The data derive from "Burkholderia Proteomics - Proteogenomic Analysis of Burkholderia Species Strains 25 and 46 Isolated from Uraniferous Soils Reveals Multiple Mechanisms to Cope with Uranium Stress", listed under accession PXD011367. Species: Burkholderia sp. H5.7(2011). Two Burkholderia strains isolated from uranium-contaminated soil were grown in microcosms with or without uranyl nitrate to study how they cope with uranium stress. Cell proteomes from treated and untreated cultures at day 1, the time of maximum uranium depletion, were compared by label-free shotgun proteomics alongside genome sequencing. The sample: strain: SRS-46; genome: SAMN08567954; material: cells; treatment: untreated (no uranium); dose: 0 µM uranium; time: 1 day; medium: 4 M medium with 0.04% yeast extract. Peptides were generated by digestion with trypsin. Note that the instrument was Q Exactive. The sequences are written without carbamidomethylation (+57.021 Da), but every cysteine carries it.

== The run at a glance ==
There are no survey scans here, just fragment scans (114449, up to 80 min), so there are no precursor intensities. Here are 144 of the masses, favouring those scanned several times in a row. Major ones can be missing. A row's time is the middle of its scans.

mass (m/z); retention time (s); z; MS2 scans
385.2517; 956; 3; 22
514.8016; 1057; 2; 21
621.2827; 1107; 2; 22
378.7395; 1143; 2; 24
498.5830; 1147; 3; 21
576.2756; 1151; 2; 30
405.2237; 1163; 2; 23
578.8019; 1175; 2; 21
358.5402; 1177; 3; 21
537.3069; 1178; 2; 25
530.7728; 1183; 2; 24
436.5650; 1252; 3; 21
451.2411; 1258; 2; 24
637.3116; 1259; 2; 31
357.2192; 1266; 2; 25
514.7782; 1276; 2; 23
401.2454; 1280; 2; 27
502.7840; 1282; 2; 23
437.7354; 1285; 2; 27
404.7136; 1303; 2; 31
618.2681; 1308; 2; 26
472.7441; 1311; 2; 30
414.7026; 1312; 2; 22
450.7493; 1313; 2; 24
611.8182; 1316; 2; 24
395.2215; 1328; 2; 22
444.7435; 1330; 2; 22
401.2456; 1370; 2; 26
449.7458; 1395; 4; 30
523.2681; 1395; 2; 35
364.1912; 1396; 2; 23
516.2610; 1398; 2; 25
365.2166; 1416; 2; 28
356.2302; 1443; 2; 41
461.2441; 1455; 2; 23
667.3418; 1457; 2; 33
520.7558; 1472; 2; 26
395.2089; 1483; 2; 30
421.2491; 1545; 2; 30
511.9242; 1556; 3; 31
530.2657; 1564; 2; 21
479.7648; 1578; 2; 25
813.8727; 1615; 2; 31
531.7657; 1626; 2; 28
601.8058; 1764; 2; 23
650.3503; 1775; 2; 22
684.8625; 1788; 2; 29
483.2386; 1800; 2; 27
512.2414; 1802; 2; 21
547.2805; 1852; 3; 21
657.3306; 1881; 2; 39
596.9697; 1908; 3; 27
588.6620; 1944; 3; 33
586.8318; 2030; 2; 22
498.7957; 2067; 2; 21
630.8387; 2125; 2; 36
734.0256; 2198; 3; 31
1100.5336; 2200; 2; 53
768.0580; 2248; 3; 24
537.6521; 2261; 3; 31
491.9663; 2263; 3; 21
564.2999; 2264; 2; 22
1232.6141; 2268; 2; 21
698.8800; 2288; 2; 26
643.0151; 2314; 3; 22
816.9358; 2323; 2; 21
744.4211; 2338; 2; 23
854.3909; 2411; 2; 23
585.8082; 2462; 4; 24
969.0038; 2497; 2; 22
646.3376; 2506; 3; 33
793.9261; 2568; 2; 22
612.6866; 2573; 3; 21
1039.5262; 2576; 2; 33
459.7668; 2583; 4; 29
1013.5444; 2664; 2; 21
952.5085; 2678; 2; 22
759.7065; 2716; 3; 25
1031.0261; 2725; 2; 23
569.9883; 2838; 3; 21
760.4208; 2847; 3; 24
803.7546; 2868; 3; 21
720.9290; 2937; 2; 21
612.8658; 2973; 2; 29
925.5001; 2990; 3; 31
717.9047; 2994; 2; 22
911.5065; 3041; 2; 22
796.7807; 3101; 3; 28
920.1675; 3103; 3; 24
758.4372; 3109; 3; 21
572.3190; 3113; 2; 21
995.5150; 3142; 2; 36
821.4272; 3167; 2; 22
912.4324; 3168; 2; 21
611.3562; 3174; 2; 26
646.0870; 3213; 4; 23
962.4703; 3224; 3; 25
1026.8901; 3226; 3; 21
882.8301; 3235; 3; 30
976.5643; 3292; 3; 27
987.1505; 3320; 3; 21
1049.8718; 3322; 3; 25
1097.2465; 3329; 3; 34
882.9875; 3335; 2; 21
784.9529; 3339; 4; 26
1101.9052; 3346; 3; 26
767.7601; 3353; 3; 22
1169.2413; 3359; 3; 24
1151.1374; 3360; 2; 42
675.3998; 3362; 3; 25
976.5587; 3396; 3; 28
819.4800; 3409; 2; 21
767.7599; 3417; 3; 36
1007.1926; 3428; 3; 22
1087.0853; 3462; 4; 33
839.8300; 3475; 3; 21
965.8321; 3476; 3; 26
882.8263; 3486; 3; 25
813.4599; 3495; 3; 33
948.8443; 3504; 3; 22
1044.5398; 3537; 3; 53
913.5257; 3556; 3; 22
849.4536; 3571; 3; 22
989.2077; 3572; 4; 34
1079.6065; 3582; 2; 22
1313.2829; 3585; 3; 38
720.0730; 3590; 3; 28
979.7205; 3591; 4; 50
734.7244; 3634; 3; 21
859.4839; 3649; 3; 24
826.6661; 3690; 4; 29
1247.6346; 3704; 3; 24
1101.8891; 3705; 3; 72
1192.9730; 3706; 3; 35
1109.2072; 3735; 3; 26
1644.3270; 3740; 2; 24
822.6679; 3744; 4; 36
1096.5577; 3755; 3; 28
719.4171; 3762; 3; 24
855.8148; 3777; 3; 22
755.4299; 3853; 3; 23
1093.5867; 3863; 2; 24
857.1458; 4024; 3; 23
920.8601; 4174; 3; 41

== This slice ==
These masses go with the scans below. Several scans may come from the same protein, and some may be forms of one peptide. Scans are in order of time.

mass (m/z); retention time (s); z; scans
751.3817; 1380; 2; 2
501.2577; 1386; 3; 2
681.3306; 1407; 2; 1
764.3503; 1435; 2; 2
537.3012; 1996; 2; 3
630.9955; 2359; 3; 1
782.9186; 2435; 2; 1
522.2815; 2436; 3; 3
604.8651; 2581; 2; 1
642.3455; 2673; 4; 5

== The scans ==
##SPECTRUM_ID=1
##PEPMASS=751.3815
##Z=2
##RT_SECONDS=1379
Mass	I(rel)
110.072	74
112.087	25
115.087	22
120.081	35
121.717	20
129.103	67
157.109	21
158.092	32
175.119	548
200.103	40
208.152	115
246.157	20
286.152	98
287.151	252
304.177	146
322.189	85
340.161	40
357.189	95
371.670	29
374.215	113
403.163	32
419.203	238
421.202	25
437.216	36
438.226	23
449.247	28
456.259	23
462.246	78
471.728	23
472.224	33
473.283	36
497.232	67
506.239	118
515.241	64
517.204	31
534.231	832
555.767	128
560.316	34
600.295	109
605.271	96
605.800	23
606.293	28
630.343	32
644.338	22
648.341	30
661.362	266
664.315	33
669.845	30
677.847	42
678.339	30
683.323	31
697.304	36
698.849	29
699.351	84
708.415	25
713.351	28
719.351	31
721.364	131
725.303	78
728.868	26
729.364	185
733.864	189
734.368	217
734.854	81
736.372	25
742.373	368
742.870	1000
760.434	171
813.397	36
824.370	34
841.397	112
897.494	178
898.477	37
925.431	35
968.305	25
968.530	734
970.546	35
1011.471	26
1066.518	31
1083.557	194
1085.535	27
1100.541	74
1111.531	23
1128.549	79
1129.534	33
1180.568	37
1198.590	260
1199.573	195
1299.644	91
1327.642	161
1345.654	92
Top candidate: FRDDAHVTSVAQR [firm]
From: Pilus assembly protein CpaF (WK53_23240, A0AAW3NKM3, Burkholderia ubonensis)
Interpreted peaks: 742.870: precursor-17^2 | 534.231: b4 | 968.530: y9 | 175.119: y1 | 742.373: precursor-18^2 | 661.362: y6 | 1198.590: y11 | 287.151: b2-17 | 419.203: b3 | 1199.573: b11 | 1083.557: y10 | 897.494: y8 | 760.434: y7 | 1327.642: b12 | 304.177: b2 | 555.767: b10-18^2 | 506.239: b9-18^2 | 374.215: y3 | 841.397: b7 | 600.295: b11^2 | 286.152: y2-17 | 605.271: b5 | 357.189: y3-17 | 1299.644: a12 | 1128.549: b10 | 725.303: b6-17 | 110.072: immonium H | 515.241: b9^2 | 677.847: y12^2 | 200.103: internal AQ | 1180.568: y11-18 | 813.397: a7 | 473.283: y4 | 120.081: immonium F | 560.316: y5 | 824.370: b7-17 | 158.092: y1-17 | 517.204: b4-17 | 1066.518: y10-17 | 371.670: b6^2 | 449.247: y8^2 | 1011.471: b9-18 | 112.087: immonium R-17 | 421.202: b7^2 | 1111.531: b10-17 | 471.728: b8^2 | 456.259: y4-17 | 644.338: y6-17 | 157.109: y1-18

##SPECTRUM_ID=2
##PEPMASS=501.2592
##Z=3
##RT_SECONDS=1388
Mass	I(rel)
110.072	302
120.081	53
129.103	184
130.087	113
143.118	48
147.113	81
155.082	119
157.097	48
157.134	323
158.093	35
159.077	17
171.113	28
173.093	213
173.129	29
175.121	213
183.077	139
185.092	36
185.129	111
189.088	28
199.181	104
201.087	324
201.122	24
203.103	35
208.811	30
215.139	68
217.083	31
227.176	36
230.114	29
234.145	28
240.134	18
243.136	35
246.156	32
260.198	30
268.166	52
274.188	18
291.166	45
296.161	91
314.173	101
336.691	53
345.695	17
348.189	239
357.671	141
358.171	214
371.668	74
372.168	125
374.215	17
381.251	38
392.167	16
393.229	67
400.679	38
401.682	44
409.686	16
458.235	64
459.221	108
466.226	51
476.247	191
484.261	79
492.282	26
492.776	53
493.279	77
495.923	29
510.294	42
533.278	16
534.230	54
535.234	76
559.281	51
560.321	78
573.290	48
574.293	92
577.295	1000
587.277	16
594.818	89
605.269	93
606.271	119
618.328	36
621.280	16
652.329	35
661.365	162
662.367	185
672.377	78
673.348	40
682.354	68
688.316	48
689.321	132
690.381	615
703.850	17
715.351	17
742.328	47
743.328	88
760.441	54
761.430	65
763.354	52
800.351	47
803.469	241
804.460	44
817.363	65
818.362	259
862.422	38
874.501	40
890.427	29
Same neutral mass as scan 1, in a different charge state and at about the same time. Shared peaks include scan 1's b4, b5, b6^2, y1, y3, y5, y6 and y7.
Top candidate: FRDDAHVTSVAQR [good]
From: Pilus assembly protein CpaF (WK53_23240, A0AAW3NKM3, Burkholderia ubonensis)
Interpreted peaks: 110.072: immonium H | 175.121: y1 | 661.365: y6 | 605.269: b5 | 560.321: y5 | 371.668: b6^2 | 534.230: b4 | 760.441: y7 | 120.081: immonium F | 742.328: b6 | 158.093: y1-17 | 374.215: y3 | 533.278: y10-18^2

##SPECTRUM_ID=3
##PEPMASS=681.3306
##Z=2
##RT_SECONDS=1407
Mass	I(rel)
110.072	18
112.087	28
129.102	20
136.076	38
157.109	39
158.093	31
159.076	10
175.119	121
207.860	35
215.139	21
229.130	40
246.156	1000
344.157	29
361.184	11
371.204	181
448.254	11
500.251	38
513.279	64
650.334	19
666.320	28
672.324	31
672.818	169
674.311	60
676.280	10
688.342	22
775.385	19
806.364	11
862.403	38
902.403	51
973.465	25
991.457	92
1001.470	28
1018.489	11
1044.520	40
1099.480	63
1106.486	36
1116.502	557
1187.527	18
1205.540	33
Top candidate: RVDESSPMVDAR [firm]
From: Pilus assembly protein CpaF (WK53_23240, A0AAW3NKM3, Burkholderia ubonensis)
Interpreted peaks: 246.156: y2 | 1116.502: b10 | 371.204: b3 | 672.818: precursor-17^2 | 175.119: y1 | 991.457: y9 | 1099.480: b10-17 | 674.311: b6 | 902.403: b8 | 229.130: y2-17 | 157.109: y1-18 | 862.403: y8 | 500.251: b4 | 1106.486: y10 | 1205.540: y11 | 158.093: y1-17 | 672.324: precursor-18^2 | 344.157: y3-17 | 1001.470: b9 | 112.087: immonium R-17 | 688.342: y6 | 775.385: y7 | 1187.527: b11 | 361.184: y3

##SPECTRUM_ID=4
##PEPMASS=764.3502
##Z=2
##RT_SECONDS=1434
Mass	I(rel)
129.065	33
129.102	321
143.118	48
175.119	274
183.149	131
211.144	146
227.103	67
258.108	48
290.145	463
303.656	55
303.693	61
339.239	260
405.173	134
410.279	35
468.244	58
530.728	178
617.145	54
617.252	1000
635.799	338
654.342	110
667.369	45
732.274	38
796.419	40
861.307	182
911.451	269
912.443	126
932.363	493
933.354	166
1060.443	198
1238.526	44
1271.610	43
Top candidate: AGEPLKADEPDDDR [good]
From: Integration host factor subunit beta (ihfB, A0A1R1J4A4, Burkholderia ubonensis)
Interpreted peaks: 617.252: y5 | 932.363: y8 | 290.145: y2 | 635.799: y11^2 | 175.119: y1 | 911.451: b9 | 339.239: internal PLK | 1060.443: y9 | 530.728: y9^2 | 211.144: internal PL | 405.173: y3 | 183.149: internal PL-28 | 654.342: internal PLKADE | 227.103: internal EP | 468.244: b5 | 258.108: b3 | 667.369: b7 | 410.279: internal PLKA | 129.065: b2

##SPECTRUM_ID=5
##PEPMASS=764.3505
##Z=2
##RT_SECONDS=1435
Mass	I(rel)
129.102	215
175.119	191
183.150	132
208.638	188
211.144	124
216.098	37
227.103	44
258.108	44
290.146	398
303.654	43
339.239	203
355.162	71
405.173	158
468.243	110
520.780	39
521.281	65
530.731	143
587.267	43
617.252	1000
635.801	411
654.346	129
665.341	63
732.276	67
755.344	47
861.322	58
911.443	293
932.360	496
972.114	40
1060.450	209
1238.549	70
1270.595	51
The same precursor as scan 4 and at about the same time. Shared peaks include that scan's y1, y2, y3, y5, y8, y9, y9^2 and y11^2.
Top candidate: AGEPLKADEPDDDR [firm]
From: Integration host factor subunit beta (ihfB, A0A1R1J4A4, Burkholderia ubonensis)
Interpreted peaks: 617.252: y5 | 932.360: y8 | 635.801: y11^2 | 290.146: y2 | 911.443: b9 | 1060.450: y9 | 339.239: internal PLK | 175.119: y1 | 405.173: y3 | 530.731: y9^2 | 183.150: internal PL-28 | 654.346: internal PLKADE | 211.144: internal PL | 468.243: b5 | 355.162: b4 | 1238.549: b12 | 861.322: y7 | 1270.595: y11 | 755.344: precursor-18^2 | 227.103: internal EP | 258.108: b3 | 587.267: y10^2

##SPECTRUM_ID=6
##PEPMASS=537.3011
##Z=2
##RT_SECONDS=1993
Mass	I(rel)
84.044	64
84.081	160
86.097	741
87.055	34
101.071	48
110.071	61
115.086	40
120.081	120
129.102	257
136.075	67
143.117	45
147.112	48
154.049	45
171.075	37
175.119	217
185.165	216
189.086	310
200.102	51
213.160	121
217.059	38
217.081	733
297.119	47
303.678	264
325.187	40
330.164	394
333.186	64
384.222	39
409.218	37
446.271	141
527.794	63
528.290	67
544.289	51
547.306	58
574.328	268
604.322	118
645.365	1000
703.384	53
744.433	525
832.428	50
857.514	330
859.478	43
Top candidate: SELVAQLASR [firm]
From: Integration host factor subunit beta (ihfB, A0A1R1J4A4, Burkholderia ubonensis)
Interpreted peaks: 645.365: y6 | 86.097: immonium L/I | 217.081: b2 | 744.433: y7 | 330.164: b3 | 857.514: y8 | 189.086: a2 | 574.328: y5 | 175.119: y1 | 185.165: internal LV-28 | 446.271: y4 | 213.160: internal LV | 528.290: precursor-18^2 | 84.044: immonium E-18 | 333.186: y3 | 200.102: internal AQ | 101.071: immonium Q | 384.222: internal AQLA

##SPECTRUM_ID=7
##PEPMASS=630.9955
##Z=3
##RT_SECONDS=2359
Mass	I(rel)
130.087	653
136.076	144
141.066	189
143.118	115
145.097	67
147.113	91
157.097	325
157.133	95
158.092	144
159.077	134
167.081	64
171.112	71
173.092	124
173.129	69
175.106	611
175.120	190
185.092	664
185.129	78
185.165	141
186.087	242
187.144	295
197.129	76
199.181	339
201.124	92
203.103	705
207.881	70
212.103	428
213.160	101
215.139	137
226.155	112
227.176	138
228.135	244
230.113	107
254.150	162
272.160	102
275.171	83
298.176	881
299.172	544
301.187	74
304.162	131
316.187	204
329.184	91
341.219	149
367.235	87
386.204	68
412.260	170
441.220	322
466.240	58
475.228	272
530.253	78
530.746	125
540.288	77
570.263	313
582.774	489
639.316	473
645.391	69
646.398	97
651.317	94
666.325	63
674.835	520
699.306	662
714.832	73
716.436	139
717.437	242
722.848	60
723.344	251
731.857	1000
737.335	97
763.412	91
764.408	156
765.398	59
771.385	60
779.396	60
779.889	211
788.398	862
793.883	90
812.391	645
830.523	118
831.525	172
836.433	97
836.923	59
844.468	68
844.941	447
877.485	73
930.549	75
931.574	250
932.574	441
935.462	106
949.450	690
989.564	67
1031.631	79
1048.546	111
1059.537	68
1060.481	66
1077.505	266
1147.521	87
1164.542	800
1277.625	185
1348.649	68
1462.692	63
Top candidate: TTLLNALSQHIEEHER [firm]
From: Pilus assembly protein CpaF (WK53_23240, A0AAW3NKM3, Burkholderia ubonensis)
Interpreted peaks: 731.857: y12^2 | 298.176: b3-18 | 788.398: y13^2 | 1164.542: y9 | 203.103: b2 | 949.450: y7 | 185.092: b2-18 | 699.306: y5 | 812.391: y6 | 175.106: a2 | 299.172: internal LNA | 674.835: y11^2 | 582.774: y9^2 | 639.316: y10^2 | 844.941: y14^2 | 199.181: internal LL-28 | 441.220: y3 | 570.263: y4 | 187.144: internal TL-28 | 475.228: y7^2 | 1077.505: y8 | 723.344: y12-17^2 | 228.135: internal LN | 186.087: internal NA | 779.889: y13-17^2 | 316.187: b3 | 175.120: y1 | 1277.625: y10 | 254.150: internal ALS-18 | 341.219: internal LLN | 158.092: y1-17 | 227.176: internal LL | 215.139: internal TL | 304.162: y2 | 530.746: y8-17^2 | 272.160: internal ALS | 836.433: y14-17^2 | 157.133: internal AL-28 | 201.124: internal LS | 329.184: internal LSQ | 1147.521: y9-17 | 530.253: y8-18^2 | 185.129: internal AL | 197.129: internal TL-18 | 173.129: internal LS-28 | 386.204: internal NALS | 1060.481: y8-17 | 666.325: y11-17^2 | 722.848: y12-18^2 | 779.396: y13-18^2 | 466.240: internal LSQH

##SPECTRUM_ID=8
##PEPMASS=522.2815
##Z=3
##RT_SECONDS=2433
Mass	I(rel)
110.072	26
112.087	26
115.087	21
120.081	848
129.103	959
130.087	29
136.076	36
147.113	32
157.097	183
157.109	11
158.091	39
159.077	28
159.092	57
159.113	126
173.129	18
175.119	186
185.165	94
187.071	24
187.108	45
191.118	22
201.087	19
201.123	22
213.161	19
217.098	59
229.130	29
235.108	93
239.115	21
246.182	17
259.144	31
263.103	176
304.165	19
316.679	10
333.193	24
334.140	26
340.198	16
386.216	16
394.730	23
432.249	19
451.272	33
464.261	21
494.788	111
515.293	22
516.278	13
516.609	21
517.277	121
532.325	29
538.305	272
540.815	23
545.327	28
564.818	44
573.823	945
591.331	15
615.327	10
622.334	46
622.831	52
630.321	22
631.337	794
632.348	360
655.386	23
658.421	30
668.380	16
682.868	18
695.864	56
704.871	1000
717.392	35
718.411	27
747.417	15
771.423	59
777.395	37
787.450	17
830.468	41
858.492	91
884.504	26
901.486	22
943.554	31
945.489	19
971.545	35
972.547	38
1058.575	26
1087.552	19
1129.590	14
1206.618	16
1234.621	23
Top candidate: GVFDASSLRPAFAAR [firm]
From: Pilus assembly protein CpaF (WK53_23240, A0AAW3NKM3, Burkholderia ubonensis)
Interpreted peaks: 704.871: y13^2 | 129.103: a2 | 573.823: y11^2 | 120.081: immonium F | 631.337: y12^2 | 632.348: y6 | 538.305: y10^2 | 175.119: y1 | 157.097: b2 | 263.103: internal FD | 494.788: y9^2 | 235.108: internal FD-28 | 771.423: y7-17 | 695.864: b14^2 | 622.831: y12-18^2+i | 622.334: y12-18^2 | 564.818: y11-18^2 | 158.091: y1-17 | 972.547: y9-17+i | 971.545: y9-17 | 451.272: y8^2 | 229.130: y2-17 | 159.077: internal AS | 334.140: internal FDA | 112.087: immonium R-17 | 1058.575: y10-17 | 884.504: y8-17 | 187.071: internal DA | 394.730: y7^2 | 201.123: internal SL | 464.261: y4 | 516.609: precursor-17^3 | 304.165: b3 | 173.129: internal SL-28 | 386.216: y7-17^2 | 516.278: precursor-18^3 | 157.109: y1-18 | 615.327: y6-17 | 316.679: y6^2

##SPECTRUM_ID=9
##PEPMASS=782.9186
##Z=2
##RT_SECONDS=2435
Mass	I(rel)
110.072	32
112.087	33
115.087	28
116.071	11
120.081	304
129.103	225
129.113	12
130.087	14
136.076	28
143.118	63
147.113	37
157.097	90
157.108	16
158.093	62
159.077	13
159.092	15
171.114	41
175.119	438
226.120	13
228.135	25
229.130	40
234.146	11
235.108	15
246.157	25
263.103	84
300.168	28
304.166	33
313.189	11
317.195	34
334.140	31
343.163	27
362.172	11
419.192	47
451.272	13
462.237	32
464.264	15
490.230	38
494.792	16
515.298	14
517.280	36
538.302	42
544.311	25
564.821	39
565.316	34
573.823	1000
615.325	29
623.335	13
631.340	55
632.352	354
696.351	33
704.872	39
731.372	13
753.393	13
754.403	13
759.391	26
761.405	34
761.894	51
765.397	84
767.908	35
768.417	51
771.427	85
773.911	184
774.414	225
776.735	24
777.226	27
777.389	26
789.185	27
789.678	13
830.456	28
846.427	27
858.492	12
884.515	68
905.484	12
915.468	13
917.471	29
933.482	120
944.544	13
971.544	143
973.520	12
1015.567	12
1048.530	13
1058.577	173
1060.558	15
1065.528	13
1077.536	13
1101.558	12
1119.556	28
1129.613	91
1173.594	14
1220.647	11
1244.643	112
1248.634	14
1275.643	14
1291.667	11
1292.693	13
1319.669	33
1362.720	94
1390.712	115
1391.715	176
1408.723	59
Same neutral mass as scan 8, in a different charge state and at about the same time. The peaks in common include scan 8's y4, y6, y8^2, y9^2, y10^2, y11^2, y12^2 and y13^2.
Top candidate: GVFDASSLRPAFAAR [firm]
From: Pilus assembly protein CpaF (WK53_23240, A0AAW3NKM3, Burkholderia ubonensis)
Interpreted peaks: 573.823: y11^2 | 175.119: y1 | 632.352: y6 | 120.081: immonium F | 774.414: precursor-17^2 | 129.103: a2 | 773.911: precursor-18^2 | 1391.715: y13-17 | 1058.577: y10-17 | 971.544: y9-17 | 933.482: b9 | 1390.712: b14 | 1244.643: y12-17 | 1362.720: a14 | 1129.613: y11-17 | 157.097: b2 | 771.427: y7-17 | 263.103: internal FD | 884.515: y8-17 | 158.093: y1-17 | 1408.723: y13 | 631.340: y12^2 | 419.192: b4 | 538.302: y10^2 | 229.130: y2-17 | 564.821: y11-18^2 | 704.872: y13^2 | 490.230: b5 | 317.195: y3 | 565.316: y11-17^2 | 696.351: y13-17^2 | 304.166: b3 | 1319.669: b13 | 112.087: immonium R-17 | 462.237: a5 | 334.140: internal FDA | 615.325: y6-17 | 300.168: y3-17 | 777.389: b8 | 246.157: y2 | 494.792: y9^2 | 157.108: y1-18 | 235.108: internal FD-28 | 464.264: y4 | 1248.634: b12 | 159.077: internal AS | 754.403: y14^2 | 915.468: b9-18 | 451.272: y8^2 | 129.113: immonium R | 1101.558: b11 | 905.484: a9 | 362.172: internal VFD | 1220.647: a12

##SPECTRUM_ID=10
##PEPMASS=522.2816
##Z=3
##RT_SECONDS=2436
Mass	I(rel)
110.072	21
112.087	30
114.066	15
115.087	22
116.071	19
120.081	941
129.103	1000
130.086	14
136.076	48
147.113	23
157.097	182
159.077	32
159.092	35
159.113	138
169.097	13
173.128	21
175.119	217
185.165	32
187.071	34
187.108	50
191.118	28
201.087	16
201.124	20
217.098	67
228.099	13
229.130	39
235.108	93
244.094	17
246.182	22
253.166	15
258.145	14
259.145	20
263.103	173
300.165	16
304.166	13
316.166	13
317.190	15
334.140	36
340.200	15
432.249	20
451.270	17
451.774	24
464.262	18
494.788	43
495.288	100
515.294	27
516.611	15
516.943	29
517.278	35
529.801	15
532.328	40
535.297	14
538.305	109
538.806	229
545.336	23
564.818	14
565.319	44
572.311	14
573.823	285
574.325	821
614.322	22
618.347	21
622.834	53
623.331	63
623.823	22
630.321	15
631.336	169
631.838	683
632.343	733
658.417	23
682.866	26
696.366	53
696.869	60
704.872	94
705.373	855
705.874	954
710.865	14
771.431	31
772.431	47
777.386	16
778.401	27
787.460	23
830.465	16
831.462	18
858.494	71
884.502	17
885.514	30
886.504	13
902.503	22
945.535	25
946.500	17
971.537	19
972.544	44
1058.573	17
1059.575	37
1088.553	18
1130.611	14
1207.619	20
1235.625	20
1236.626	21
The same precursor as scan 8 and at about the same time. The peaks in common include scan 8's y1, y4, y8^2, y9^2, y10^2, y11^2, y12^2 and y13^2.
Top candidate: GVFDASSLRPAFAAR [firm]
From: Pilus assembly protein CpaF (WK53_23240, A0AAW3NKM3, Burkholderia ubonensis)
Interpreted peaks: 129.103: a2 | 120.081: immonium F | 573.823: y11^2 | 175.119: y1 | 157.097: b2 | 263.103: internal FD | 631.336: y12^2 | 538.305: y10^2 | 704.872: y13^2 | 235.108: internal FD-28 | 696.869: y13-17^2+i | 696.366: y13-17^2 | 494.788: y9^2 | 229.130: y2-17 | 334.140: internal FDA | 187.071: internal DA | 159.077: internal AS | 771.431: y7-17 | 112.087: immonium R-17 | 173.128: internal SL-28 | 201.124: internal SL | 971.537: y9-17 | 464.262: y4 | 1058.573: y10-17 | 884.502: y8-17 | 451.270: y8^2 | 777.386: b8 | 300.165: y3-17 | 317.190: y3 | 516.611: precursor-17^3 | 564.818: y11-18^2 | 535.297: y5 | 304.166: b3 | 316.166: internal PAF | 169.097: internal PA

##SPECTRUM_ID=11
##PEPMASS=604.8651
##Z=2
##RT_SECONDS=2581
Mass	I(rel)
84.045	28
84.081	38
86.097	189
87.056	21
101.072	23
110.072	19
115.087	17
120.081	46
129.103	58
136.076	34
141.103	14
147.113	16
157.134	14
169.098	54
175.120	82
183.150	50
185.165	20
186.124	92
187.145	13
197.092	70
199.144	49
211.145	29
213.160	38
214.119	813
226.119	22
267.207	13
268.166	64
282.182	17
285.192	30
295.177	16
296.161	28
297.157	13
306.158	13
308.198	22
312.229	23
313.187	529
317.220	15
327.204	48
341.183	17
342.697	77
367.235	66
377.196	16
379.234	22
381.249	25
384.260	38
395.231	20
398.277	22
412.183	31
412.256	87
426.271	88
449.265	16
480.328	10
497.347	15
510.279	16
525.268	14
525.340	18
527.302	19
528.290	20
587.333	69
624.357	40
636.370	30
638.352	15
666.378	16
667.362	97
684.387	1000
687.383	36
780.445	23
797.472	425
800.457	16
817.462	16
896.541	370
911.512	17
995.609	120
Top candidate: VNVVLPPIAMR [firm]
From: a variant or close relative of Pilus assembly protein CpaF (WK53_23240, A0AAW3NKM3, Burkholderia ubonensis)
Interpreted peaks: 684.387: y6 | 214.119: b2 | 313.187: b3 | 797.472: y7 | 896.541: y8 | 86.097: immonium L/I | 995.609: y9 | 667.362: y6-17 | 186.124: a2 | 426.271: internal NVVL | 412.256: b4 | 175.120: y1 | 342.697: y6^2 | 197.092: b2-17 | 587.333: y5 | 183.150: internal LP-28 | 199.144: internal VV | 384.260: a4 | 213.160: internal VL | 285.192: a3 | 211.145: internal LP | 296.161: b3-17 | 312.229: internal VVL | 780.445: y7-17 | 379.234: internal PPIA | 308.198: internal LPP | 87.056: immonium N | 185.165: internal VL-28 | 395.231: b4-17 | 525.340: b5 | 282.182: internal PIA | 295.177: b3-18 | 377.196: y3 | 497.347: a5 | 306.158: y2

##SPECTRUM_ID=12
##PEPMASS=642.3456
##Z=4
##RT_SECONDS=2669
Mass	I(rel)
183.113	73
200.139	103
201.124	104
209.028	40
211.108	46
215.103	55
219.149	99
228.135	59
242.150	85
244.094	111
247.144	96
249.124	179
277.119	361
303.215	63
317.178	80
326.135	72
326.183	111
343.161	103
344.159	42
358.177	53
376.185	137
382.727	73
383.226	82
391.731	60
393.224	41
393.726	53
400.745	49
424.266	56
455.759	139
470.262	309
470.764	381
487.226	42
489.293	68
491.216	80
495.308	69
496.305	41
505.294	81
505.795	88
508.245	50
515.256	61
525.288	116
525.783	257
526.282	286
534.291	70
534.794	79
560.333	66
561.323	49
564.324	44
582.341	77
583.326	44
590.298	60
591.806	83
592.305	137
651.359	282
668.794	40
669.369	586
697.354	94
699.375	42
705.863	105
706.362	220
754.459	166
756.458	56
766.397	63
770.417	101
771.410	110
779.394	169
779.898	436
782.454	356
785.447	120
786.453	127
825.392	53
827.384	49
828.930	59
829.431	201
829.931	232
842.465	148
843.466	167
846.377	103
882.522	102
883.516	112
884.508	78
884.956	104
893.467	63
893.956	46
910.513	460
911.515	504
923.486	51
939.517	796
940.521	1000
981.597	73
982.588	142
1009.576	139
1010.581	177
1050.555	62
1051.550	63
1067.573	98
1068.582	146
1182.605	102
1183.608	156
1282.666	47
Top candidate: no confident match

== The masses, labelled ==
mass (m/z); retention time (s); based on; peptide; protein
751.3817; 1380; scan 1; FRDDAHVTSVAQR; Pilus assembly protein CpaF (A0AAW3NKM3)
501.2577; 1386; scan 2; FRDDAHVTSVAQR; Pilus assembly protein CpaF (A0AAW3NKM3)
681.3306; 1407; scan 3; RVDESSPMVDAR; Pilus assembly protein CpaF (A0AAW3NKM3)
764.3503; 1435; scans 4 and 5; AGEPLKADEPDDDR; ihfB
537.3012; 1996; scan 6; SELVAQLASR; ihfB
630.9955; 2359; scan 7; TTLLNALSQHIEEHER; Pilus assembly protein CpaF (A0AAW3NKM3)
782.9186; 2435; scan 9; GVFDASSLRPAFAAR; Pilus assembly protein CpaF (A0AAW3NKM3)
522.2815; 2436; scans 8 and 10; GVFDASSLRPAFAAR; Pilus assembly protein CpaF (A0AAW3NKM3)
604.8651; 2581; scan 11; VNVVLPPIAMR; a variant or close relative of Pilus assembly protein CpaF (A0AAW3NKM3)
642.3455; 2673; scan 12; unknown; -

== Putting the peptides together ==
- Scans 1, 2, 3, 7, 8, 9, 10 and 11: 5 peptides of Pilus assembly protein CpaF (WK53_23240, A0AAW3NKM3, Burkholderia ubonensis) or of its close relatives.
- Scans 4, 5 and 6: 2 peptides of Integration host factor subunit beta (ihfB, A0A1R1J4A4, Burkholderia ubonensis). These scans cover residues 4-13 and 94-107 of its 107 residues.